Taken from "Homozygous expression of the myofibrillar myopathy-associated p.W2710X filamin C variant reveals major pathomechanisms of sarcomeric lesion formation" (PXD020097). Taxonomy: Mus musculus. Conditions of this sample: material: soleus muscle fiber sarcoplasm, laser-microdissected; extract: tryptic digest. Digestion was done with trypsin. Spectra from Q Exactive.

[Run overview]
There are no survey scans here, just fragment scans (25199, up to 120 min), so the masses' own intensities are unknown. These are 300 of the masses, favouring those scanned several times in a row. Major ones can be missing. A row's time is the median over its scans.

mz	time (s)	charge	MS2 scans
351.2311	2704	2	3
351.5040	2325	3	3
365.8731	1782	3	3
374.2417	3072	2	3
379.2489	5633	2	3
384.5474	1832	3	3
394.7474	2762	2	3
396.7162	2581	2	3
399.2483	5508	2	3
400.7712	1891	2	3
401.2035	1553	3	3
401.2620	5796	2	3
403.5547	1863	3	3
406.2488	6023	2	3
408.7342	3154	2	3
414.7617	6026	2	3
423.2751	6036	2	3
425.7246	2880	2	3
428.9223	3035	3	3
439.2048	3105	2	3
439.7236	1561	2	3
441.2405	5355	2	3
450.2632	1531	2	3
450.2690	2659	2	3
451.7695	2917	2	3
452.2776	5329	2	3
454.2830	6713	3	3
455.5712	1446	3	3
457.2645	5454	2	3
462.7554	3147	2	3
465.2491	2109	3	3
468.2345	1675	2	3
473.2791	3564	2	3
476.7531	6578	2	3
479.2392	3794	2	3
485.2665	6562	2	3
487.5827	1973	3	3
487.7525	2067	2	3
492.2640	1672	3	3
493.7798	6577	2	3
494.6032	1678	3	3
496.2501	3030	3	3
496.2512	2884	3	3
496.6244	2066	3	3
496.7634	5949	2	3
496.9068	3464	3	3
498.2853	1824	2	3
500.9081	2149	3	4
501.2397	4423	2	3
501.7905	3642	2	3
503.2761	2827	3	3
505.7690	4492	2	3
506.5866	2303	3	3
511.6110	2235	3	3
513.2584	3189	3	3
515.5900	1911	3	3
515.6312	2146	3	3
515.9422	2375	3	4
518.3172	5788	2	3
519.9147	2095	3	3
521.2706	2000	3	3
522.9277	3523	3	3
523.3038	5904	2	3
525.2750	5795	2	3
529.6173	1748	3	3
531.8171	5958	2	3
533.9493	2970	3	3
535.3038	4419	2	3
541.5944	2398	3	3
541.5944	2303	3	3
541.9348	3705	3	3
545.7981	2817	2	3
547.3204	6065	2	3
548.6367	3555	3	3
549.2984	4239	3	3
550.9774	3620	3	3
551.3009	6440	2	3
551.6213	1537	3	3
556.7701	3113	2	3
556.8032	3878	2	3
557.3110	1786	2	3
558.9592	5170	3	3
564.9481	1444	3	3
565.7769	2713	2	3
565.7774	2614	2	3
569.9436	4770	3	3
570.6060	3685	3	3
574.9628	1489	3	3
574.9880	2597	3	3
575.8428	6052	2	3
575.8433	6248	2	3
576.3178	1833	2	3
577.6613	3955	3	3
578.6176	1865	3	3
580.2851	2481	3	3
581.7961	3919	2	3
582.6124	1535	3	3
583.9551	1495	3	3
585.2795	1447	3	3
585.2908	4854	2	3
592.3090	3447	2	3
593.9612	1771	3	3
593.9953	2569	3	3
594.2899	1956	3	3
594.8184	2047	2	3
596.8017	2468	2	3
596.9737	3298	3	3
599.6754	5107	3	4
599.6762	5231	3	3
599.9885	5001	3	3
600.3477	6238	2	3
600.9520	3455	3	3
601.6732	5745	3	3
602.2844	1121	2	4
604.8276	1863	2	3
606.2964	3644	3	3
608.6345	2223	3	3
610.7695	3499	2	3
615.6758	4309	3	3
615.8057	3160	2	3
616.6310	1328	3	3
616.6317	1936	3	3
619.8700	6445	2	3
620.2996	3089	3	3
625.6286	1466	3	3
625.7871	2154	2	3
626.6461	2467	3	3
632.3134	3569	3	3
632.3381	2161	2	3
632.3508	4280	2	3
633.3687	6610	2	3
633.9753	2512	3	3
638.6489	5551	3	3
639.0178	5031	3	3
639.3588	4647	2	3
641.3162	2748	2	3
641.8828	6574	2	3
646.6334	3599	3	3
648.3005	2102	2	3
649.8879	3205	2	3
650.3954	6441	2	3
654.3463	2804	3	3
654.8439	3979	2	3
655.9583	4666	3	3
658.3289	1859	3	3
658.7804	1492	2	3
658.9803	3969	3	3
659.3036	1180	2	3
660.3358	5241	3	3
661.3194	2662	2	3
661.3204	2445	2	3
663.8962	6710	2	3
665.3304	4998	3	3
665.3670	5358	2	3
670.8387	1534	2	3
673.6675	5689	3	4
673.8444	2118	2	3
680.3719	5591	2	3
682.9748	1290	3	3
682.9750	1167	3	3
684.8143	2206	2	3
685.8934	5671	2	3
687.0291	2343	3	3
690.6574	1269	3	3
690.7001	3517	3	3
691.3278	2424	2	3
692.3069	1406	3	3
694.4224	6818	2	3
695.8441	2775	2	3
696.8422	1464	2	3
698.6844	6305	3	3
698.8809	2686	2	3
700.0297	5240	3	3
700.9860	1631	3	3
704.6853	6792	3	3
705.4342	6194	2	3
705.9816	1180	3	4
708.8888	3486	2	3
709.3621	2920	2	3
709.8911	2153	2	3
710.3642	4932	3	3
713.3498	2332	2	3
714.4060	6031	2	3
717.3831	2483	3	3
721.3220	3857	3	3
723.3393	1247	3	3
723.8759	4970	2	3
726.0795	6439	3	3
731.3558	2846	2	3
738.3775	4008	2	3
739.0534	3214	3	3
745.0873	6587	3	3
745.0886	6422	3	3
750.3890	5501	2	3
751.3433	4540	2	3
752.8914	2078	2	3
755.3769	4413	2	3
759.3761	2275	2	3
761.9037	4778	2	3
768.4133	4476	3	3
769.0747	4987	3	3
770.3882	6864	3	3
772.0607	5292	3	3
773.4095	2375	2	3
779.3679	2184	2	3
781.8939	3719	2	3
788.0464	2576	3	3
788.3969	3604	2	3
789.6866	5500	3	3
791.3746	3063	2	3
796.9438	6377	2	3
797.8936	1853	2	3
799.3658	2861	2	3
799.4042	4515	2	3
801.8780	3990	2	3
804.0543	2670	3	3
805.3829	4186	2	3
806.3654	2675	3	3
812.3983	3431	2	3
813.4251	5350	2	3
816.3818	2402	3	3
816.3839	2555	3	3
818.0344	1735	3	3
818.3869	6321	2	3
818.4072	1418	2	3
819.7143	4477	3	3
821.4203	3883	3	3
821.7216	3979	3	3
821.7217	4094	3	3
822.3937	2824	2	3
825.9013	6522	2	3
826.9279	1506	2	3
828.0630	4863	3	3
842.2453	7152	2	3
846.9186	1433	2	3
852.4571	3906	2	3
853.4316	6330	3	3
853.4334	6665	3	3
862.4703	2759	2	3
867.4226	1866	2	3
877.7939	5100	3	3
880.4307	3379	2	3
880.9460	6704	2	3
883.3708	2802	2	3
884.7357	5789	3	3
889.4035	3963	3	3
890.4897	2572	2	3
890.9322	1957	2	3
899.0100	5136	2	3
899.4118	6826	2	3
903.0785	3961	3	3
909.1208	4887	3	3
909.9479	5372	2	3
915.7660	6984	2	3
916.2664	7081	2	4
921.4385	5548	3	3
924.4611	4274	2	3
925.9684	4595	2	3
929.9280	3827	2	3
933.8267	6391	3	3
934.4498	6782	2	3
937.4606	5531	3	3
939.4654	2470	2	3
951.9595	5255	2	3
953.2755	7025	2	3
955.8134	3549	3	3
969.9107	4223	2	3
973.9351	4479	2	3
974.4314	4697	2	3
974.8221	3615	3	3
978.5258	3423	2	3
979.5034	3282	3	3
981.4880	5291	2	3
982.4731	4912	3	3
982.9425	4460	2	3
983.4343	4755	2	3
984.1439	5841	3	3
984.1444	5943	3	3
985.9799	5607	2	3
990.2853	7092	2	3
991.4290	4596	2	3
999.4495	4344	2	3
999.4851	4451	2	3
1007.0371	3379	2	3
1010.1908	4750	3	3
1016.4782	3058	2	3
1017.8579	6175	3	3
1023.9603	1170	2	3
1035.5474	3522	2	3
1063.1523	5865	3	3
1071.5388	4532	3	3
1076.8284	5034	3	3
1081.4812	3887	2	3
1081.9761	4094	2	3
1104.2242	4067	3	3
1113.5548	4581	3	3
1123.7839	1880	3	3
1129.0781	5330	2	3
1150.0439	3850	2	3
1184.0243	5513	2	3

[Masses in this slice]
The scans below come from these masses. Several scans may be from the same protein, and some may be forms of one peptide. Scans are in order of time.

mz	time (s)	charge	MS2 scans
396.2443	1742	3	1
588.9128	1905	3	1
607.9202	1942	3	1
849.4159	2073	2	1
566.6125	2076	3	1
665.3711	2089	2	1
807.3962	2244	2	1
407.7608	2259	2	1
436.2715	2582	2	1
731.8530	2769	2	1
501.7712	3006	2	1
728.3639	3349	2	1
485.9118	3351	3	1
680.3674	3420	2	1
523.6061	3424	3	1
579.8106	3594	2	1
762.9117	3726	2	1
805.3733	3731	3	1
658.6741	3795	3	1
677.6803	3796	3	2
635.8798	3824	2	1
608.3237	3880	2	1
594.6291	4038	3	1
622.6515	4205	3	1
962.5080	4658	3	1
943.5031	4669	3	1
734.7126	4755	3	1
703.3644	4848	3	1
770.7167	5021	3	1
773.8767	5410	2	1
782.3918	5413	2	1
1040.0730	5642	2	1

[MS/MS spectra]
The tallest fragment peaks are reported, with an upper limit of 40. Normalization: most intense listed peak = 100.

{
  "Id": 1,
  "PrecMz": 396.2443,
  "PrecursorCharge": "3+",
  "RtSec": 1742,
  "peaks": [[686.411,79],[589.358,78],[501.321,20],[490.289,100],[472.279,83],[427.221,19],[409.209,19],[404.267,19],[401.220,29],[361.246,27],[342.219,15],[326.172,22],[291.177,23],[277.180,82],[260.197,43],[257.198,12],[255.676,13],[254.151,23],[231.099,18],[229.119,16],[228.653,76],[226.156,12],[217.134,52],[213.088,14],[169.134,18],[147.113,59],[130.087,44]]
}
Proposed peptide: KKPFPVETLK
Reliability: near certain
From: Titin (Ttn, A2ASS6)
What each peak is:
| m/z | ion |
|---|---|
| 490.289 | y4 |
| 472.279 | y4-H2O |
| 686.411 | y6 |
| 589.358 | y5 |
| 147.113 | y1 |
| 130.087 | y1-NH3 |
| 260.197 | y2 |
| 361.246 | y3 |
| 291.177 | b5-NH3²⁺ |
| 326.172 | internal-PVE |
| 501.321 | b4 |
| 427.221 | internal-PVET |
| 231.099 | internal-ET |
| 229.119 | internal-VE |
| 213.088 | internal-ET-H2O |
| 257.198 | b2 |
| 226.156 | internal-KP |

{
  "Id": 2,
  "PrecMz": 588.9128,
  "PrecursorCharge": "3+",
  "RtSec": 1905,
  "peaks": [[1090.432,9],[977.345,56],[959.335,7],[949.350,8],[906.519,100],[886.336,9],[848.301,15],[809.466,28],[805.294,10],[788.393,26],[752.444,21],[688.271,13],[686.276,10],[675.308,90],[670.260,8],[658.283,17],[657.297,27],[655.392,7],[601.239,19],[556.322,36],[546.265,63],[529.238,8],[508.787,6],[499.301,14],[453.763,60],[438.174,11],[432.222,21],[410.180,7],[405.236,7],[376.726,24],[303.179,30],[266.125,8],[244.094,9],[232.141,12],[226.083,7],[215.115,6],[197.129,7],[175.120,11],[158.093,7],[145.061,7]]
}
Proposed peptide: GDAGHYSC[+57.0215]EIENEAGR
Reliability: near certain
From: Titin (Ttn, A2ASS6)
What each peak is:
| m/z | ion |
|---|---|
| 675.308 | y6 |
| 546.265 | y5 |
| 977.345 | b9 |
| 303.179 | y3 |
| 657.297 | y6-H2O |
| 788.393 | y7 |
| 432.222 | y4 |
| 601.239 | b6 |
| 658.283 | y6-NH3 |
| 848.301 | b8 |
| 688.271 | b7 |
| 232.141 | y2 |
| 175.120 | y1 |
| 438.174 | b5 |
| 1090.432 | b10 |
| 244.094 | b3 |
| 949.350 | a9 |
| 529.238 | y5-NH3 |
| 266.125 | internal-AGH |
| 670.260 | b7-H2O |
| 145.061 | a2 |
| 410.180 | a5 |
| 959.335 | b9-H2O |
| 158.093 | y1-NH3 |
| 226.083 | b3-H2O |
| 215.115 | y2-NH3 |
Probably mixed in: SGQPGPVGPAGVR (2+), giving y5 499.301, y6 556.322, y7 655.392, y8 752.444, y9 809.466, y10 906.519

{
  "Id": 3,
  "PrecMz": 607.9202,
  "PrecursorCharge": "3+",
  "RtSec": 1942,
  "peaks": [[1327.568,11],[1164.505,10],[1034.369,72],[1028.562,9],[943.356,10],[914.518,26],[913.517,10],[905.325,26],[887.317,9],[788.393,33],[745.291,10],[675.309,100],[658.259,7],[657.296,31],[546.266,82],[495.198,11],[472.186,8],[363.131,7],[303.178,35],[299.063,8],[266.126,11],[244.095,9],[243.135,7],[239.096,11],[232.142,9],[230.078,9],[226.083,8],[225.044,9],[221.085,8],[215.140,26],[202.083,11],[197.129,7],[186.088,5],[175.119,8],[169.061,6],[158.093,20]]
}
Relative to scan 2, the neutral mass is about 57.02 Da heavier. Shared peaks include that scan's y1, y2, y3, y5, y6 and y7. Moved by the same mass: that scan's b5 to 495.198, b6 to 658.259, b7 to 745.291, b8 to 905.325, b9 to 1034.369.
Proposed peptide: [+57.0215]-GDAGHYSC[+57.0215]EIENEAGR
Reliability: likely
From: Titin (Ttn, A2ASS6), if the peptide is right
What each peak is:
| m/z | ion |
|---|---|
| 675.309 | y6 |
| 546.266 | y5 |
| 1034.369 | b9 |
| 303.178 | y3 |
| 788.393 | y7 |
| 657.296 | y6-H2O |
| 215.140 | internal-EI-CO |
| 905.325 | b8 |
| 158.093 | y1-NH3 |
| 239.096 | b5-H2O²⁺ |
| 202.083 | a2 |
| 266.126 | internal-AGH |
| 495.198 | b5 |
| 1327.568 | y11 |
| 1164.505 | y10 |
| 745.291 | b7 |
| 230.078 | b2 |
| 887.317 | b8-H2O |
| 232.142 | y2 |
| 244.095 | internal-EN |
| 175.119 | y1 |
| 226.083 | internal-EN-H2O |
| 658.259 | b6 |
| 243.135 | internal-EI |

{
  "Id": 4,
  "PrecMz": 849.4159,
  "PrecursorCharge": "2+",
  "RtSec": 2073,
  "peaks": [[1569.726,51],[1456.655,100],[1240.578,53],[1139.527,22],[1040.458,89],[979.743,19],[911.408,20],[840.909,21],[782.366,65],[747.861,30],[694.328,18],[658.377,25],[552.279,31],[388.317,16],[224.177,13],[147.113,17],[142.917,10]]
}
Proposed peptide: KLSETVEETEGNSFK
Reliability: near certain
From: Titin (Ttn, A2ASS6)
What each peak is:
| m/z | ion |
|---|---|
| 1456.655 | y13 |
| 1040.458 | y9 |
| 782.366 | y7 |
| 1240.578 | y11 |
| 1569.726 | y14 |
| 552.279 | y5 |
| 658.377 | b6 |
| 1139.527 | y10 |
| 840.909 | p-NH3²⁺ |
| 911.408 | y8 |
| 694.328 | b13-NH3²⁺ |
| 147.113 | y1 |
| 224.177 | b2-H2O |

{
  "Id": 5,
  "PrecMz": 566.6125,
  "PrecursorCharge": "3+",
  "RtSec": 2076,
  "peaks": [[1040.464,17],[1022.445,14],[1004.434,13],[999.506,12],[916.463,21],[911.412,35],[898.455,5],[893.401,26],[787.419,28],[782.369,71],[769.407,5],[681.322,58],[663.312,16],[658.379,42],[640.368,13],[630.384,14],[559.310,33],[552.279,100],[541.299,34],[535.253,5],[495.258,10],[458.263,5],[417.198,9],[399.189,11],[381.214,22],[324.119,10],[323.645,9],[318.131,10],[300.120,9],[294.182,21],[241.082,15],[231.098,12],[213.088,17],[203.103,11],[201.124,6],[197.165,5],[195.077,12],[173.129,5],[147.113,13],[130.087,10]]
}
Same neutral mass as scan 4, in a different charge state and at about the same time. The peaks in common include that scan's b6, y1, y5, y7, y8 and y9.
Proposed peptide: KLSETVEETEGNSFK
Reliability: near certain
From: Titin (Ttn, A2ASS6)
What each peak is:
| m/z | ion |
|---|---|
| 552.279 | y5 |
| 782.369 | y7 |
| 681.322 | y6 |
| 658.379 | b6 |
| 911.412 | y8 |
| 541.299 | b5-H2O |
| 559.310 | b5 |
| 787.419 | b7 |
| 893.401 | y8-H2O |
| 381.214 | y3 |
| 916.463 | b8 |
| 294.182 | y2 |
| 213.088 | internal-ET-H2O |
| 1040.464 | y9 |
| 663.312 | y6-H2O |
| 1022.445 | y9-H2O |
| 630.384 | a6 |
| 147.113 | y1 |
| 640.368 | b6-H2O |
| 231.098 | internal-ET |
| 999.506 | b9-H2O |
| 203.103 | internal-ET-CO |
| 495.258 | y4 |
| 130.087 | y1-NH3 |
| 318.131 | internal-SET |
| 417.198 | internal-SETV |
| 300.120 | internal-SET-H2O |
| 201.124 | internal-LS |
| 458.263 | b4 |
| 898.455 | b8-H2O |
| 769.407 | b7-H2O |
| 173.129 | internal-LS-CO |
| 535.253 | y5-NH3 |

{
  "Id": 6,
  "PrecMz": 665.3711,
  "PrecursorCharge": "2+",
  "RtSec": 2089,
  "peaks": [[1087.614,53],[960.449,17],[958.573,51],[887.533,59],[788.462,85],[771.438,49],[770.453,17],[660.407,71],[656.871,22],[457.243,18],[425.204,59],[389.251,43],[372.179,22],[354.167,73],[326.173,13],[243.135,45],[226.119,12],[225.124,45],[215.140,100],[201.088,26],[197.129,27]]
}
Proposed peptide: ELEAVQSAINKK
Reliability: near certain
From: Titin (Ttn, A2ASS6)
What each peak is:
| m/z | ion |
|---|---|
| 215.140 | a2 |
| 788.462 | y7 |
| 354.167 | b3-H2O |
| 660.407 | y6 |
| 887.533 | y8 |
| 425.204 | b4-H2O |
| 1087.614 | y10 |
| 958.573 | y9 |
| 771.438 | y7-NH3 |
| 243.135 | b2 |
| 225.124 | b2-H2O |
| 389.251 | y3 |
| 201.088 | internal-EA |
| 372.179 | b3 |
| 770.453 | y7-H2O |

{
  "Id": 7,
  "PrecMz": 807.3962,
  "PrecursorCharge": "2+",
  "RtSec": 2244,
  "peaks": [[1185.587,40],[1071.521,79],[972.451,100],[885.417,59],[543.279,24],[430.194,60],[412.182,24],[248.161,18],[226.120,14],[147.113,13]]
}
Proposed peptide: GDKELVSGGSC[+57.0215]YITK
Reliability: very likely
From: Titin (Ttn, A2ASS6)
What each peak is:
| m/z | ion |
|---|---|
| 972.451 | y9 |
| 1071.521 | y10 |
| 430.194 | b4 |
| 885.417 | y8 |
| 543.279 | b5 |
| 412.182 | b4-H2O |
| 248.161 | y2 |
| 147.113 | y1 |

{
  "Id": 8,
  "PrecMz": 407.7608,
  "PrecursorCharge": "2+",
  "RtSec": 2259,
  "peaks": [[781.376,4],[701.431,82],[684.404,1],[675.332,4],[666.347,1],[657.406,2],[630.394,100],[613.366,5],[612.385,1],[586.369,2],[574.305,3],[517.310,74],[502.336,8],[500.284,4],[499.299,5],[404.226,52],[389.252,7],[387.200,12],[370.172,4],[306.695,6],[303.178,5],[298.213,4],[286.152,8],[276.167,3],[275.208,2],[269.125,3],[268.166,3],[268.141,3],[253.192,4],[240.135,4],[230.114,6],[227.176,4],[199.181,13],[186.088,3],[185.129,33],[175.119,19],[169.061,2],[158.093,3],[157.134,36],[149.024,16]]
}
Proposed peptide: IAIITQR
Reliability: near certain
From: Titin (Ttn, A2ASS6)
What each peak is:
| m/z | ion |
|---|---|
| 630.394 | y5 |
| 701.431 | y6 |
| 517.310 | y4 |
| 404.226 | y3 |
| 157.134 | a2 |
| 185.129 | b2 |
| 175.119 | y1 |
| 199.181 | internal-II-CO |
| 387.200 | y3-NH3 |
| 286.152 | y2-NH3 |
| 230.114 | internal-TQ |
| 306.695 | y5-H2O²⁺ |
| 499.299 | y4-H2O |
| 303.178 | y2 |
| 613.366 | y5-NH3 |
| 500.284 | y4-NH3 |
| 298.213 | b3 |
| 227.176 | internal-II |
| 158.093 | y1-NH3 |
| 684.404 | y6-NH3 |
| 612.385 | y5-H2O |

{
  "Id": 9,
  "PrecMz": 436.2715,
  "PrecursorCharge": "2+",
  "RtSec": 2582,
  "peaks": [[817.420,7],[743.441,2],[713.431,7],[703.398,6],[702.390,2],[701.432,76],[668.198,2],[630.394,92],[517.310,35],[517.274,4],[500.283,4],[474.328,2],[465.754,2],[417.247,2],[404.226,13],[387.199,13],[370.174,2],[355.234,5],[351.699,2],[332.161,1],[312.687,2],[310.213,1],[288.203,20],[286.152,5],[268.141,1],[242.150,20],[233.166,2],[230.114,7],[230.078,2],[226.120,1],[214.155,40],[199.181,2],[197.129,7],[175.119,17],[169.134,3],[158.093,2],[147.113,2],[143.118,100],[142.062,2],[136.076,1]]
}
Compared with scan 8, the neutral mass is about 57.02 Da heavier. The peaks in common include scan 8's y1, y3, y4, y5 and y6. Moved by the same mass: scan 8's b2 to 242.150, b3 to 355.234.
Proposed peptide: [+57.0215]-IAIITQR
Reliability: very likely
From: Titin (Ttn, A2ASS6)
What each peak is:
| m/z | ion |
|---|---|
| 143.118 | a1 |
| 630.394 | y5 |
| 701.432 | y6 |
| 214.155 | a2 |
| 517.310 | y4 |
| 242.150 | b2 |
| 175.119 | y1 |
| 387.199 | y3-NH3 |
| 404.226 | y3 |
| 230.114 | internal-TQ |
| 286.152 | y2-NH3 |
| 355.234 | b3 |
| 500.283 | y4-NH3 |
| 158.093 | y1-NH3 |

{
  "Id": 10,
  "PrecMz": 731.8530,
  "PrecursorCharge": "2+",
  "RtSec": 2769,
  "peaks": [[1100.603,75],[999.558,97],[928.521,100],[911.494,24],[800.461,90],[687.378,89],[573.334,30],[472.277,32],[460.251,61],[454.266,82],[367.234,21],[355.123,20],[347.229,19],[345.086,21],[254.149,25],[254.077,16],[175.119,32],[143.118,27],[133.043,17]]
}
Proposed peptide: DSC[+57.0215]TAQLNIK[+27.9949]ER
Reliability: very likely
From: Titin (Ttn, A2ASS6)
What each peak is:
| m/z | ion |
|---|---|
| 928.521 | y7 |
| 999.558 | y8 |
| 800.461 | y6 |
| 687.378 | y5 |
| 1100.603 | y9 |
| 460.251 | y3 |
| 175.119 | y1 |
| 573.334 | y4 |
| 911.494 | y7-NH3 |
| 345.086 | b3-H2O |
| 133.043 | imm(C(cam)) |

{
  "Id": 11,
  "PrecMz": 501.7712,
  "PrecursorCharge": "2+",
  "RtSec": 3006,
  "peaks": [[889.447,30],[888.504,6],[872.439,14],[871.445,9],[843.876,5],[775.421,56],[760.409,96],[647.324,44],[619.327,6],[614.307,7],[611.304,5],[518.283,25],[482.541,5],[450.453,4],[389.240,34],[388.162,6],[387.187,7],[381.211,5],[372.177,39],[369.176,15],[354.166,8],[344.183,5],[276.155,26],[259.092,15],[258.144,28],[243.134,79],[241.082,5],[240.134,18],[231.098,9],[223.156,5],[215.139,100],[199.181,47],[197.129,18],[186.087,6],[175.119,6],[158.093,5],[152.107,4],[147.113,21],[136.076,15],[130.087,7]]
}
Proposed peptide: LEIEELEK
Reliability: near certain
From: Titin (Ttn, A2ASS6)
What each peak is:
| m/z | ion |
|---|---|
| 215.139 | a2 |
| 760.409 | y6 |
| 243.134 | b2 |
| 647.324 | y5 |
| 372.177 | internal-EIE |
| 389.240 | y3 |
| 889.447 | y7 |
| 258.144 | y2-H2O |
| 276.155 | y2 |
| 518.283 | y4 |
| 147.113 | y1 |
| 259.092 | internal-EE |
| 871.445 | y7-H2O |
| 231.098 | internal-EE-CO |
| 354.166 | internal-EIE-H2O |
| 130.087 | y1-NH3 |
| 614.307 | b5 |
| 241.082 | internal-EE-H2O |

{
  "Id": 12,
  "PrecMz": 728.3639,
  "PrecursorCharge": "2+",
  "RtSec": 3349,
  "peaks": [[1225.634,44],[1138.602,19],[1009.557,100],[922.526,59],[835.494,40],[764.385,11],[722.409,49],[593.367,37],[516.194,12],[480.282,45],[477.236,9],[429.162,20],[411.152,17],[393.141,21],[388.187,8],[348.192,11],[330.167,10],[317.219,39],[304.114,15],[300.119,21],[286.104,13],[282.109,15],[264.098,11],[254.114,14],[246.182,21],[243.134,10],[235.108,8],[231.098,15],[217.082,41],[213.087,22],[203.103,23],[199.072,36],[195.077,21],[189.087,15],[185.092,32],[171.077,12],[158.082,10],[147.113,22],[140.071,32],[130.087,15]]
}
Proposed peptide: ETSESSLELYAVK
Reliability: near certain
From: Titin (Ttn, A2ASS6)
What each peak is:
| m/z | ion |
|---|---|
| 1009.557 | y9 |
| 922.526 | y8 |
| 722.409 | y6 |
| 480.282 | y4 |
| 1225.634 | y11 |
| 217.082 | internal-SE |
| 835.494 | y7 |
| 317.219 | y3 |
| 593.367 | y5 |
| 199.072 | internal-SE-H2O |
| 203.103 | a2 |
| 147.113 | y1 |
| 213.087 | b2-H2O |
| 300.119 | b3-H2O |
| 246.182 | y2 |
| 429.162 | b4-H2O |
| 1138.602 | y10 |
| 189.087 | internal-TS |
| 231.098 | b2 |
| 304.114 | internal-SES |
| 130.087 | y1-NH3 |
| 286.104 | internal-SES-H2O |
| 171.077 | internal-TS-H2O |
| 516.194 | b5-H2O |
| 348.192 | internal-LYA |
| 243.134 | internal-LE |
| 330.167 | internal-SLE |
| 477.236 | internal-ELYA |
| 235.108 | internal-YA |

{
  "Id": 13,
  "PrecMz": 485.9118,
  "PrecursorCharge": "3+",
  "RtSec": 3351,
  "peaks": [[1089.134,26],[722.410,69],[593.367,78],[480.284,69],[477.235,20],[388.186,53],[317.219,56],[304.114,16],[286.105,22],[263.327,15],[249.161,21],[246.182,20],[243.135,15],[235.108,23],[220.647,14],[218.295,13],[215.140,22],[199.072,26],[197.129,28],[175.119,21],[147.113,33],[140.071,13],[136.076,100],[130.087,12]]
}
Same neutral mass as scan 12, in a different charge state and at about the same time. The peaks in common include scan 12's y1, y2, y3, y4, y5 and y6.
Proposed peptide: ETSESSLELYAVK
Reliability: near certain
From: Titin (Ttn, A2ASS6)
What each peak is:
| m/z | ion |
|---|---|
| 136.076 | imm(Y) |
| 593.367 | y5 |
| 480.284 | y4 |
| 722.410 | y6 |
| 317.219 | y3 |
| 147.113 | y1 |
| 235.108 | internal-YA |
| 215.140 | internal-LE-CO |
| 286.105 | internal-SES-H2O |
| 246.182 | y2 |
| 477.235 | internal-ELYA |
| 304.114 | internal-SES |
| 243.135 | internal-LE |
| 130.087 | y1-NH3 |

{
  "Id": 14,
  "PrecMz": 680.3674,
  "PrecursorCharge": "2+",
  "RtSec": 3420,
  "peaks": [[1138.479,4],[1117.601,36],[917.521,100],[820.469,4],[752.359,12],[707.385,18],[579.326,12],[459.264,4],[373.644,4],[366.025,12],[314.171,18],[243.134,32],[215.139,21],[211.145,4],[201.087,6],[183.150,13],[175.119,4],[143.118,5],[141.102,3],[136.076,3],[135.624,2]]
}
Proposed peptide: IEAEPIQFTK[+27.9949]R
Reliability: very likely
From: Titin (Ttn, A2ASS6)
What each peak is:
| m/z | ion |
|---|---|
| 917.521 | y7 |
| 1117.601 | y9 |
| 243.134 | b2 |
| 215.139 | a2 |
| 707.385 | y5 |
| 314.171 | b3 |
| 183.150 | internal-PI-CO |
| 579.326 | y4 |
| 201.087 | internal-EA |
| 820.469 | y6 |
| 459.264 | y7²⁺ |
| 211.145 | internal-PI |
| 175.119 | y1 |

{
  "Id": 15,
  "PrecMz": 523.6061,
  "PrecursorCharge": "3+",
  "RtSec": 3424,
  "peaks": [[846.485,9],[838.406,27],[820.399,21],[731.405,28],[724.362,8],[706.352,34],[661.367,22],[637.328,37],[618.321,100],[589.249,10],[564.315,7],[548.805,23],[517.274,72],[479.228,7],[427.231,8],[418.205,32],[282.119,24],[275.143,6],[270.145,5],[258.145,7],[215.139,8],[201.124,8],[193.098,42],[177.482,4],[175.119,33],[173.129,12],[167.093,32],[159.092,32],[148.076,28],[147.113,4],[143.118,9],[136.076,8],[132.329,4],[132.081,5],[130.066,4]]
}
Proposed peptide: H[+57.0215]SLELSNLTVQDR
Reliability: toss-up
Not ruled out: [+57.0215]-HSLELSNLTVQDR - long shot
From: Titin (Ttn, A2ASS6), if the peptide is right
What each peak is (top candidate):
| m/z | ion |
|---|---|
| 618.321 | y5 |
| 517.274 | y4 |
| 637.328 | b5 |
| 706.352 | b6-H2O |
| 175.119 | y1 |
| 418.205 | y3 |
| 167.093 | a1 |
| 731.405 | y6 |
| 838.406 | b7 |
| 282.119 | b2 |
| 820.399 | b7-H2O |
| 173.129 | internal-SL-CO |
| 201.124 | internal-SL |
| 724.362 | b6 |
| 215.139 | internal-LT |

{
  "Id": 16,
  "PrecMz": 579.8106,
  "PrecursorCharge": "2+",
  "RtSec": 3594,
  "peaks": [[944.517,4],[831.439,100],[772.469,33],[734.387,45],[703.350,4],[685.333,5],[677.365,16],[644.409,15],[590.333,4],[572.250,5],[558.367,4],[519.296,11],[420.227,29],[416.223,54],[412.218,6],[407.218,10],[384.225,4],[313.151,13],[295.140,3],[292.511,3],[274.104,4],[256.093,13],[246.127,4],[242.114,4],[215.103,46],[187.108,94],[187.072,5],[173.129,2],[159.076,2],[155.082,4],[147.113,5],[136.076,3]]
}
Proposed peptide: DVLPGSAVC[+57.0215]LK
Reliability: near certain
From: Titin (Ttn, A2ASS6)
What each peak is:
| m/z | ion |
|---|---|
| 831.439 | y8 |
| 187.108 | a2 |
| 416.223 | y8²⁺ |
| 215.103 | b2 |
| 734.387 | y7 |
| 420.227 | y3 |
| 677.365 | y6 |
| 313.151 | internal-PGSA |
| 519.296 | y4 |
| 407.218 | y8-H2O²⁺ |
| 412.218 | internal-PGSAV |
| 572.250 | internal-PGSAVC[+57.0215] |
| 147.113 | y1 |
| 590.333 | y5 |
| 944.517 | y9 |
| 242.114 | internal-PGS |
| 155.082 | internal-PG |
| 159.076 | internal-SA |

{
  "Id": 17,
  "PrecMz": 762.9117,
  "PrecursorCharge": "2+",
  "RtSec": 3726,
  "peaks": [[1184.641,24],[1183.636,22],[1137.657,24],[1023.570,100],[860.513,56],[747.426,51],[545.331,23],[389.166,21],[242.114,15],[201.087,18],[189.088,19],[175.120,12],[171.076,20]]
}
Proposed peptide: STAELYLTTK[+27.9949]EIK
Reliability: likely
Not ruled out: STAELYLTTKEIK[+27.9949] - long shot
From: Titin (Ttn, A2ASS6)
What each peak is (top candidate):
| m/z | ion |
|---|---|
| 1023.570 | y8 |
| 860.513 | y7 |
| 747.426 | y6 |
| 545.331 | y4 |
| 389.166 | b4 |
| 171.076 | b2-H2O |
| 189.088 | b2 |
| 201.087 | internal-AE |
| 242.114 | b3-H2O |

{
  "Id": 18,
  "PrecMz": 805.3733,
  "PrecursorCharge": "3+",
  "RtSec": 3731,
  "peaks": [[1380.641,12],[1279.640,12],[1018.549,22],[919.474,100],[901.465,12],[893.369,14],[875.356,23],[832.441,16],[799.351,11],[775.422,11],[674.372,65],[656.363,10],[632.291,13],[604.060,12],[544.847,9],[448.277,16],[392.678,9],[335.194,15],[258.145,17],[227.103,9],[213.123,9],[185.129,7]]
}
Proposed peptide: [+57.0215]-VTTGDTC[+57.0215]TLEC[+57.0215]TVSGTPELSTK
Reliability: likely
From: Titin (Ttn, A2ASS6), if the peptide is right
What each peak is:
| m/z | ion |
|---|---|
| 919.474 | y9 |
| 674.372 | y6 |
| 875.356 | b8-H2O |
| 1018.549 | y10 |
| 258.145 | b2 |
| 832.441 | y8 |
| 448.277 | y4 |
| 335.194 | y3 |
| 893.369 | b8 |
| 632.291 | b6 |
| 901.465 | y9-H2O |
| 775.422 | y7 |
| 656.363 | y6-H2O |
| 227.103 | internal-PE |

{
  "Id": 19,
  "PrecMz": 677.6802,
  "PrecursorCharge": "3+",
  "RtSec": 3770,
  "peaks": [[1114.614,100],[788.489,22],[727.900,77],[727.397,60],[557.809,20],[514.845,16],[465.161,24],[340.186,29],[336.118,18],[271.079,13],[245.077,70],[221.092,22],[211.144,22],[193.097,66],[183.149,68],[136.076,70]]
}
Proposed peptide: GYDEIPLEPNDK[+57.0215]TEILK
Reliability: long shot
Not ruled out: GYDEIPLEPNDKTE[+57.0215]ILK - long shot
From: Titin (Ttn, A2ASS6), if the peptide is right
What each peak is (top candidate):
| m/z | ion |
|---|---|
| 1114.614 | y9 |
| 727.900 | y12²⁺ M+1 |
| 245.077 | internal-DE |
| 136.076 | imm(Y) |
| 183.149 | internal-IP-CO |
| 193.097 | a2 |
| 727.397 | y12²⁺ |
| 340.186 | internal-EIP |
| 465.161 | b4 |
| 788.489 | y6 |
| 211.144 | internal-IP |
| 221.092 | b2 |
| 557.809 | y9²⁺ |
| 336.118 | b3 |

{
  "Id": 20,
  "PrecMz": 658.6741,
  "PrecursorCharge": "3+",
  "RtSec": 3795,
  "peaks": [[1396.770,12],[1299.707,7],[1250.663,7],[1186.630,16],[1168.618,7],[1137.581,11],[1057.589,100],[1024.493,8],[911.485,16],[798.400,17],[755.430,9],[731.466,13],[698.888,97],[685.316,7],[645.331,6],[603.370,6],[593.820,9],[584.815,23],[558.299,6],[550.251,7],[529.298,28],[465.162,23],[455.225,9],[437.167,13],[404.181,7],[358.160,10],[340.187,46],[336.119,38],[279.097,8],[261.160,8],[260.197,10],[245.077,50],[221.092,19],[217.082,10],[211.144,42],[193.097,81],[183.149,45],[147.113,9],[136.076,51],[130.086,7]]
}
Proposed peptide: GYDEIPLEPNDKTEILK
Reliability: near certain
From: Titin (Ttn, A2ASS6)
What each peak is:
| m/z | ion |
|---|---|
| 1057.589 | y9 |
| 698.888 | y12²⁺ |
| 193.097 | a2 |
| 136.076 | imm(Y) |
| 245.077 | internal-DE |
| 340.187 | internal-EIP |
| 183.149 | internal-IP-CO |
| 211.144 | internal-IP |
| 336.119 | b3 |
| 529.298 | y9²⁺ |
| 465.162 | b4 |
| 584.815 | y10-H2O²⁺ |
| 221.092 | b2 |
| 1186.630 | y10 |
| 731.466 | y6 |
| 437.167 | a4 |
| 1396.770 | y12 |
| 260.197 | y2 |
| 358.160 | internal-DEI |
| 217.082 | internal-DE-CO |
| 593.820 | y10²⁺ |
| 147.113 | y1 |
| 455.225 | internal-PNDK |
| 755.430 | y13²⁺ |
| 279.097 | internal-YD |
| 1299.707 | y11 |
| 1168.618 | y10-H2O |
| 130.086 | y1-NH3 |
| 685.316 | internal-PNDKTE |
| 603.370 | y5 |

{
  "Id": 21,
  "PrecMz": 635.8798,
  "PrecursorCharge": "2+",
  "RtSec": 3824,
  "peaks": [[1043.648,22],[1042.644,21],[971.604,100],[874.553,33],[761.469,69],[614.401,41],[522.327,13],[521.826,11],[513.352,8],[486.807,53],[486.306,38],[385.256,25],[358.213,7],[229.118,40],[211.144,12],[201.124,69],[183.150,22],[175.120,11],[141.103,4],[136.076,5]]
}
Proposed peptide: DIAPLFTKPLR
Reliability: near certain
From: Titin (Ttn, A2ASS6)
What each peak is:
| m/z | ion |
|---|---|
| 971.604 | y8 |
| 201.124 | a2 |
| 761.469 | y6 |
| 614.401 | y5 |
| 229.118 | b2 |
| 486.306 | y8²⁺ |
| 874.553 | y7 |
| 385.256 | y3 |
| 1043.648 | y9 M+1 |
| 183.150 | internal-PL-CO |
| 1042.644 | y9 |
| 522.327 | y9²⁺ M+1 |
| 211.144 | internal-PL |
| 521.826 | y9²⁺ |
| 175.120 | y1 |
| 513.352 | y4 |
| 358.213 | internal-PLF |

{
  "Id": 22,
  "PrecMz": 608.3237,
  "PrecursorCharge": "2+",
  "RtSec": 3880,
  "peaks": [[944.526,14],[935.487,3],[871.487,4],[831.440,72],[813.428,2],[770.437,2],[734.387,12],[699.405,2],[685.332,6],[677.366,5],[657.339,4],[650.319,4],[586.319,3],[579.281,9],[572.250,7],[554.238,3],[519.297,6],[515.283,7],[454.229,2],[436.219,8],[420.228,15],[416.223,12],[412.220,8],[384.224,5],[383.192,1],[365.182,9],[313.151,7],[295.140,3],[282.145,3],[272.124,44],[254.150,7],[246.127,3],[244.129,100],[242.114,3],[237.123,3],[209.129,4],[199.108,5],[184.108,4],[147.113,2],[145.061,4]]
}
Compared with scan 16, the neutral mass is about 57.03 Da heavier. The peaks in common include that scan's y1, y3, y4, y6, y7, y8, y8²⁺ and y9. Shifted by that mass: that scan's b2 to 272.124.
Proposed peptide: [+57.0215]-DVLPGSAVC[+57.0215]LK
Reliability: likely
Not ruled out: D[+57.0215]VLPGSAVC[+57.0215]LK - long shot
From: Titin (Ttn, A2ASS6), if the peptide is right
What each peak is (top candidate):
| m/z | ion |
|---|---|
| 244.129 | a2 |
| 831.440 | y8 |
| 272.124 | b2 |
| 420.228 | y3 |
| 944.526 | y9 |
| 734.387 | y7 |
| 416.223 | y8²⁺ |
| 412.220 | internal-PGSAV |
| 313.151 | internal-PGSA |
| 572.250 | internal-PGSAVC[+57.0215] |
| 519.297 | y4 |
| 677.366 | y6 |
| 145.061 | a1 |
| 242.114 | internal-PGS |
| 813.428 | y8-H2O |
| 147.113 | y1 |

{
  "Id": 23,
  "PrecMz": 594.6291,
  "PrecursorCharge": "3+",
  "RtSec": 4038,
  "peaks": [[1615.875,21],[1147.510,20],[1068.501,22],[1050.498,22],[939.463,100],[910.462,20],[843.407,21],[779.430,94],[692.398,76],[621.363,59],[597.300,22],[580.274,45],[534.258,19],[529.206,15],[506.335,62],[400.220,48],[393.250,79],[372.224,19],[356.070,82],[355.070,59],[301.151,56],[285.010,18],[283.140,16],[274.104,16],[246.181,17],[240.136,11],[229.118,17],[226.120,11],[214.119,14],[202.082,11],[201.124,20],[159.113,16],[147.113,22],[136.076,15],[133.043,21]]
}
Proposed peptide: VSNVAGSVEC[+57.0215]SADLFVK
Reliability: near certain
From: Titin (Ttn, A2ASS6)
What each peak is:
| m/z | ion |
|---|---|
| 939.463 | y8 |
| 779.430 | y7 |
| 393.250 | y3 |
| 692.398 | y6 |
| 506.335 | y4 |
| 621.363 | y5 |
| 301.151 | b3 |
| 400.220 | b4 |
| 1050.498 | y9-H2O |
| 597.300 | b7-H2O |
| 147.113 | y1 |
| 1068.501 | y9 |
| 133.043 | imm(C(cam)) |
| 201.124 | internal-VE-CO |
| 372.224 | a4 |
| 246.181 | y2 |
| 229.118 | internal-VE |
| 283.140 | b3-H2O |
| 274.104 | internal-SAD |
| 159.113 | a2 |
| 214.119 | internal-NV |
| 202.082 | internal-SN |

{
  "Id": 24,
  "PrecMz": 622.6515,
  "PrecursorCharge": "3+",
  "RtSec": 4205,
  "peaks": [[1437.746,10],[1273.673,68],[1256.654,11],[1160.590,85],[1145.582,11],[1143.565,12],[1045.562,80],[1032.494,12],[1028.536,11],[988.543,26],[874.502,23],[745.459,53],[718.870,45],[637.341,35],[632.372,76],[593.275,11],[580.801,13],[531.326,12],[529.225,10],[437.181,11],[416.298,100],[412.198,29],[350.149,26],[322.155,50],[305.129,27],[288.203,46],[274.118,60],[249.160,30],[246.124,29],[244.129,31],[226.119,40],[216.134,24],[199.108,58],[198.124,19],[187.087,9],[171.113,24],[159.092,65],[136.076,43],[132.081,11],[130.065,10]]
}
Proposed peptide: [+57.0215]-VSWYLDGNEITDLRK
Reliability: likely
From: Titin (Ttn, A2ASS6), if the peptide is right
What each peak is:
| m/z | ion |
|---|---|
| 416.298 | y3 |
| 1160.590 | y10 |
| 1045.562 | y9 |
| 632.372 | y5 |
| 1273.673 | y11 |
| 159.092 | imm(W) |
| 274.118 | internal-SW |
| 745.459 | y6 |
| 322.155 | internal-WY-CO |
| 718.870 | y12²⁺ |
| 136.076 | imm(Y) |
| 226.119 | b2-H2O |
| 637.341 | y11²⁺ |
| 244.129 | b2 |
| 412.198 | b3-H2O |
| 246.124 | internal-SW-CO |
| 988.543 | y8 |
| 350.149 | internal-WY |
| 216.134 | a2 |
| 874.502 | y7 |
| 580.801 | y10²⁺ |
| 531.326 | y4 |
| 1143.565 | y10-NH3 |
| 593.275 | b4 |
| 1256.654 | y11-NH3 |
| 437.181 | internal-SWY |
| 1028.536 | y9-NH3 |

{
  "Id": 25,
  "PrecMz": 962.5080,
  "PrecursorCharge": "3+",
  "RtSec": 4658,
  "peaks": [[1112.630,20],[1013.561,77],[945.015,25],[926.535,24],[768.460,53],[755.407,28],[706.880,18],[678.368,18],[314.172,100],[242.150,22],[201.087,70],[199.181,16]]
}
Proposed peptide: AELIQVTAGDPATLEYTVSGTPELK[+57.0215]PK
Reliability: long shot
Not ruled out: AELIQVTAGDPATLEYTVSGTPE[+57.0215]LKPK - long shot
From: Titin (Ttn, A2ASS6), if the peptide is right
What each peak is (top candidate):
| m/z | ion |
|---|---|
| 314.172 | b3 |
| 1013.561 | y9 |
| 201.087 | b2 |
| 768.460 | y6 |
| 926.535 | y8 |
| 242.150 | internal-IQ |
| 1112.630 | y10 |

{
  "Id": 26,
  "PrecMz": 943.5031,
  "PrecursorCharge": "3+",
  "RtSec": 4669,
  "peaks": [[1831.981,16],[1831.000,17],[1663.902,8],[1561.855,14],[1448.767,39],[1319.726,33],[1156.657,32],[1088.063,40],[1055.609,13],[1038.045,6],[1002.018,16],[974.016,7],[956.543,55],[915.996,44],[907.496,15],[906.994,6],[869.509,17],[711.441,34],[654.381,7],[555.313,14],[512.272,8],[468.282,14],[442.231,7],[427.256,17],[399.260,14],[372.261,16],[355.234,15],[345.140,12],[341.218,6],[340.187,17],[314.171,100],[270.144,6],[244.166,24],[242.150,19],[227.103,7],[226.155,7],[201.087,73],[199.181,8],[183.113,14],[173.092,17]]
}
Proposed peptide: AELIQVTAGDPATLEYTVSGTPELKPK
Reliability: near certain
From: Titin (Ttn, A2ASS6)
What each peak is:
| m/z | ion |
|---|---|
| 314.171 | b3 |
| 201.087 | b2 |
| 956.543 | y9 |
| 915.996 | y17²⁺ |
| 1088.063 | y21²⁺ |
| 1448.767 | y13 |
| 711.441 | y6 |
| 1319.726 | y12 |
| 1156.657 | y11 |
| 244.166 | y2 |
| 242.150 | internal-IQ |
| 173.092 | a2 |
| 1831.000 | y17 |
| 869.509 | y8 |
| 427.256 | b4 |
| 340.187 | internal-PEL |
| 1002.018 | y19²⁺ |
| 372.261 | y3 |
| 355.234 | y3-NH3 |
| 468.282 | internal-PELK |
| 1561.855 | y14 |
| 555.313 | b5 |
| 399.260 | a4 |
| 1055.609 | y10 |
| 345.140 | internal-TAGD |
| 512.272 | internal-PATLE |
| 226.155 | y2-H2O |
| 654.381 | b6 |
| 227.103 | internal-PE |
| 341.218 | internal-IQV |
| 270.144 | internal-PAT |
| 906.994 | y17-H2O²⁺ |

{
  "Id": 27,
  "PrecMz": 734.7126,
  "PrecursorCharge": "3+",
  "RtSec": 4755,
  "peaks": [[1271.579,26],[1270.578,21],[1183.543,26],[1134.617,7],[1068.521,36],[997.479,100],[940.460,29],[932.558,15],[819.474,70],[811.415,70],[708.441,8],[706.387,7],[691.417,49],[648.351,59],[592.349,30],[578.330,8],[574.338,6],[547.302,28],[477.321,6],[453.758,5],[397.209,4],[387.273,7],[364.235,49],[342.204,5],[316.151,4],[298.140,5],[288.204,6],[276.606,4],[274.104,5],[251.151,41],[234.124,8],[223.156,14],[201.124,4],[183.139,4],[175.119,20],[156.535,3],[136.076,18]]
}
Proposed peptide: LHIIDVQLSDAGEYTC[+57.0215]VLR
Reliability: near certain
From: Titin (Ttn, A2ASS6)
What each peak is:
| m/z | ion |
|---|---|
| 997.479 | y8 |
| 811.415 | y6 |
| 819.474 | b7 |
| 648.351 | y5 |
| 364.235 | b3 |
| 691.417 | b6 |
| 251.151 | b2 |
| 1068.521 | y9 |
| 592.349 | b5 |
| 940.460 | y7 |
| 547.302 | y4 |
| 1183.543 | y10 |
| 1271.579 | y11 M+1 |
| 1270.578 | y11 |
| 175.119 | y1 |
| 136.076 | imm(Y) |
| 932.558 | b8 |
| 223.156 | a2 |
| 387.273 | y3 |
| 1134.617 | b10 |
| 574.338 | b5-H2O |
| 288.204 | y2 |
| 477.321 | b4 |
| 342.204 | internal-IID |
| 274.104 | internal-SDA |
| 298.140 | internal-LSD-H2O |
| 316.151 | internal-LSD |
| 397.209 | y6-H2O²⁺ |
| 201.124 | internal-LS |

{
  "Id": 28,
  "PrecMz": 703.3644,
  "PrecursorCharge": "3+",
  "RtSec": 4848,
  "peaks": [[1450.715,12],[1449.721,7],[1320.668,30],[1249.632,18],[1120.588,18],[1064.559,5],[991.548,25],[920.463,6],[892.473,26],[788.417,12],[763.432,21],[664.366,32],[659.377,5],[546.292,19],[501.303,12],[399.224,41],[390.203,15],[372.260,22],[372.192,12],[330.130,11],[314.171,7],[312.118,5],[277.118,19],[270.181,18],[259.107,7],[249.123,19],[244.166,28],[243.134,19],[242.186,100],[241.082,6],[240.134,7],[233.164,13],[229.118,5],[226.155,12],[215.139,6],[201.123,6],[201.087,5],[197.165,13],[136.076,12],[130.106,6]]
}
Proposed peptide: [+57.0215]-VIEFLEAEEVEVYEKPK
Reliability: likely
From: Titin (Ttn, A2ASS6), if the peptide is right
What each peak is:
| m/z | ion |
|---|---|
| 242.186 | a2 |
| 399.224 | b3 |
| 664.366 | y5 |
| 1320.668 | y11 |
| 244.166 | y2 |
| 892.473 | y7 |
| 991.548 | y8 |
| 372.260 | y3 |
| 763.432 | y6 |
| 249.123 | internal-EF-CO |
| 546.292 | b4 |
| 277.118 | internal-EF |
| 243.134 | internal-IE |
| 1249.632 | y10 |
| 270.181 | b2 |
| 1120.588 | y9 |
| 390.203 | internal-IEF |
| 136.076 | imm(Y) |
| 372.192 | internal-IEF-H2O |
| 226.155 | y2-H2O |
| 788.417 | b6 |
| 501.303 | y4 |
| 330.130 | internal-EAE |
| 1449.721 | y12 |
| 259.107 | internal-EF-H2O |
| 314.171 | internal-LEA |
| 201.123 | internal-EV-CO |
| 215.139 | internal-IE-CO |
| 201.087 | internal-EA |
| 312.118 | internal-EAE-H2O |
| 659.377 | b5 |
| 229.118 | internal-EV |

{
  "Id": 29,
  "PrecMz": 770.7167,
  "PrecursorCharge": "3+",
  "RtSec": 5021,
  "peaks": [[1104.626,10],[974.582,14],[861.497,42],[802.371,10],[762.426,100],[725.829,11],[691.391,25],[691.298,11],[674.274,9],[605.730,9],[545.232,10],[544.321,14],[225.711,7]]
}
Proposed peptide: [+57.0215]-SERDEKEFEELVAFIQQR
Reliability: long shot
From: Titin (Ttn, A2ASS6), if the peptide is right
What each peak is:
| m/z | ion |
|---|---|
| 762.426 | y6 |
| 861.497 | y7 |
| 691.391 | y5 |
| 544.321 | y4 |
| 974.582 | y8 |
| 802.371 | b6 |
| 545.232 | b4 |
| 674.274 | b5 |

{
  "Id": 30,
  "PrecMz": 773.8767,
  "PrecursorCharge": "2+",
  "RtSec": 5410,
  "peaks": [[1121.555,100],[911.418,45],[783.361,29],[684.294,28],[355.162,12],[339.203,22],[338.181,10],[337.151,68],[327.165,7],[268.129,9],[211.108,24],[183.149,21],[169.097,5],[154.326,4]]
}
Proposed peptide: LN[-17.0265]GSAPIQVC[+57.0215]WYR
Reliability: likely
From: Titin (Ttn, A2ASS6), if the peptide is right
What each peak is:
| m/z | ion |
|---|---|
| 1121.555 | y8 |
| 337.151 | b4-H2O |
| 911.418 | y6 |
| 783.361 | y5 |
| 684.294 | y4 |
| 211.108 | b2 |
| 339.203 | internal-PIQ |
| 355.162 | b4 |
| 338.181 | y2 |
| 268.129 | b3 |
| 327.165 | a4 |
| 169.097 | internal-AP |

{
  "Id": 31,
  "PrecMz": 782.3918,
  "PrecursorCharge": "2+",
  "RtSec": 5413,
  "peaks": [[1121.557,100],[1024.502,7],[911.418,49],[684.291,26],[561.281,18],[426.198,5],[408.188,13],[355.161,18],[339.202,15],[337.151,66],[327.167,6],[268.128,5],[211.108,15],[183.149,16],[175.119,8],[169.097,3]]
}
Proposed peptide: LNGSAPIQVC[+57.0215]WYR
Reliability: very likely
From: Titin (Ttn, A2ASS6)
What each peak is:
| m/z | ion |
|---|---|
| 1121.557 | y8 |
| 911.418 | y6 |
| 684.291 | y4 |
| 561.281 | y8²⁺ |
| 355.161 | b4-NH3 |
| 211.108 | b2-NH3 |
| 339.202 | internal-PIQ |
| 175.119 | y1 |
| 1024.502 | y7 |
| 268.128 | b3-NH3 |
| 426.198 | b5-NH3 |
| 169.097 | internal-AP |

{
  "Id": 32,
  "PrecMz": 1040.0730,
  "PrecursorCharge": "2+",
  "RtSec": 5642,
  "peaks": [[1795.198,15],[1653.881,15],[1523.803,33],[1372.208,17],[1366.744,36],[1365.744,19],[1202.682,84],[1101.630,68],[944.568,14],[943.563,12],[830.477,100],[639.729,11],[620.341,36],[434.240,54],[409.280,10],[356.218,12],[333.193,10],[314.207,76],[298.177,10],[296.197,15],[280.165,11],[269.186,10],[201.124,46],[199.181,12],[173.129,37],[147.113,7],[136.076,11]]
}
Proposed peptide: SIILEGTYTGTLPISVTWK
Reliability: near certain
From: Titin (Ttn, A2ASS6)
What each peak is:
| m/z | ion |
|---|---|
| 830.477 | y7 |
| 1202.682 | y11 |
| 314.207 | b3 |
| 1101.630 | y10 |
| 434.240 | y3 |
| 201.124 | b2 |
| 173.129 | a2 |
| 620.341 | y5 |
| 1523.803 | y14 |
| 1365.744 | y12 |
| 296.197 | b3-H2O |
| 944.568 | y8 M+1 |
| 943.563 | y8 |
| 356.218 | internal-ILE |
| 136.076 | imm(Y) |
| 280.165 | internal-PIS-H2O |
| 409.280 | b4-H2O |
| 333.193 | y2 |
| 298.177 | internal-PIS |
| 147.113 | y1 |

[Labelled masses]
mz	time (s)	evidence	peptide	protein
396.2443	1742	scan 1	KKPFPVETLK	Ttn
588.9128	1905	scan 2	GDAGHYSC[+57.0215]EIENEAGR	Ttn
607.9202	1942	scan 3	[+57.0215]-GDAGHYSC[+57.0215]EIENEAGR (uncertain)	Ttn, if the peptide is right
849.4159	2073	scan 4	KLSETVEETEGNSFK	Ttn
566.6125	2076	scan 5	KLSETVEETEGNSFK	Ttn
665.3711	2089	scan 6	ELEAVQSAINKK	Ttn
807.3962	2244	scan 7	GDKELVSGGSC[+57.0215]YITK	Ttn
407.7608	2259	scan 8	IAIITQR	Ttn
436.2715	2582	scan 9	[+57.0215]-IAIITQR	Ttn
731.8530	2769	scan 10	DSC[+57.0215]TAQLNIK[+27.9949]ER	Ttn
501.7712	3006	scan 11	LEIEELEK	Ttn
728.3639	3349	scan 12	ETSESSLELYAVK	Ttn
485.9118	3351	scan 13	ETSESSLELYAVK	Ttn
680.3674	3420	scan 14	IEAEPIQFTK[+27.9949]R	Ttn
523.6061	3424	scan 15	H[+57.0215]SLELSNLTVQDR (uncertain)	Ttn, if the peptide is right
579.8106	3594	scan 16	DVLPGSAVC[+57.0215]LK	Ttn
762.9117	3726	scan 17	STAELYLTTK[+27.9949]EIK (site uncertain)	Ttn
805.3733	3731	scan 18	[+57.0215]-VTTGDTC[+57.0215]TLEC[+57.0215]TVSGTPELSTK (uncertain)	Ttn, if the peptide is right
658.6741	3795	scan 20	GYDEIPLEPNDKTEILK	Ttn
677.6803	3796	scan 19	GYDEIPLEPNDK[+57.0215]TEILK (only a guess)	Ttn, if the peptide is right
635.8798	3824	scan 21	DIAPLFTKPLR	Ttn
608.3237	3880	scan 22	[+57.0215]-DVLPGSAVC[+57.0215]LK (uncertain)	Ttn, if the peptide is right
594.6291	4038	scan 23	VSNVAGSVEC[+57.0215]SADLFVK	Ttn
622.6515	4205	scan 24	[+57.0215]-VSWYLDGNEITDLRK (uncertain)	Ttn, if the peptide is right
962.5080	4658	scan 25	AELIQVTAGDPATLEYTVSGTPELK[+57.0215]PK (only a guess)	Ttn, if the peptide is right
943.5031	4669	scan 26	AELIQVTAGDPATLEYTVSGTPELKPK	Ttn
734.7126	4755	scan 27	LHIIDVQLSDAGEYTC[+57.0215]VLR	Ttn
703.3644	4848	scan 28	[+57.0215]-VIEFLEAEEVEVYEKPK (uncertain)	Ttn, if the peptide is right
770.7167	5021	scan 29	[+57.0215]-SERDEKEFEELVAFIQQR (only a guess)	Ttn, if the peptide is right
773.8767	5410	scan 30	LN[-17.0265]GSAPIQVC[+57.0215]WYR (uncertain)	Ttn, if the peptide is right
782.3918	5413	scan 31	LNGSAPIQVC[+57.0215]WYR	Ttn
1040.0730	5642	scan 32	SIILEGTYTGTLPISVTWK	Ttn

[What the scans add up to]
- Scans 1, 2, 4, 5, 6, 7, 8, 9, 10, 11, 12, 13, 14, 16, 17, 20, 21, 23, 26, 27, 31 and 32: 19 peptides of Titin (Ttn, A2ASS6). These scans cover residues 4537-4548, 4911-4937, 4998-5008, 5104-5114, 5130-5157, 5168-5184, 6890-6908, 6939-6954, 7086-7098, 8291-8300, 9122-9133, 9142-9156, 9512-9519, 9717-9727, 9805-9817, 10272-10278, 12964-12982 and 13130-13146 of its 35213 residues. Scans 3, 15, 18, 19, 22, 24, 25, 28, 29 and 30 may belong here too.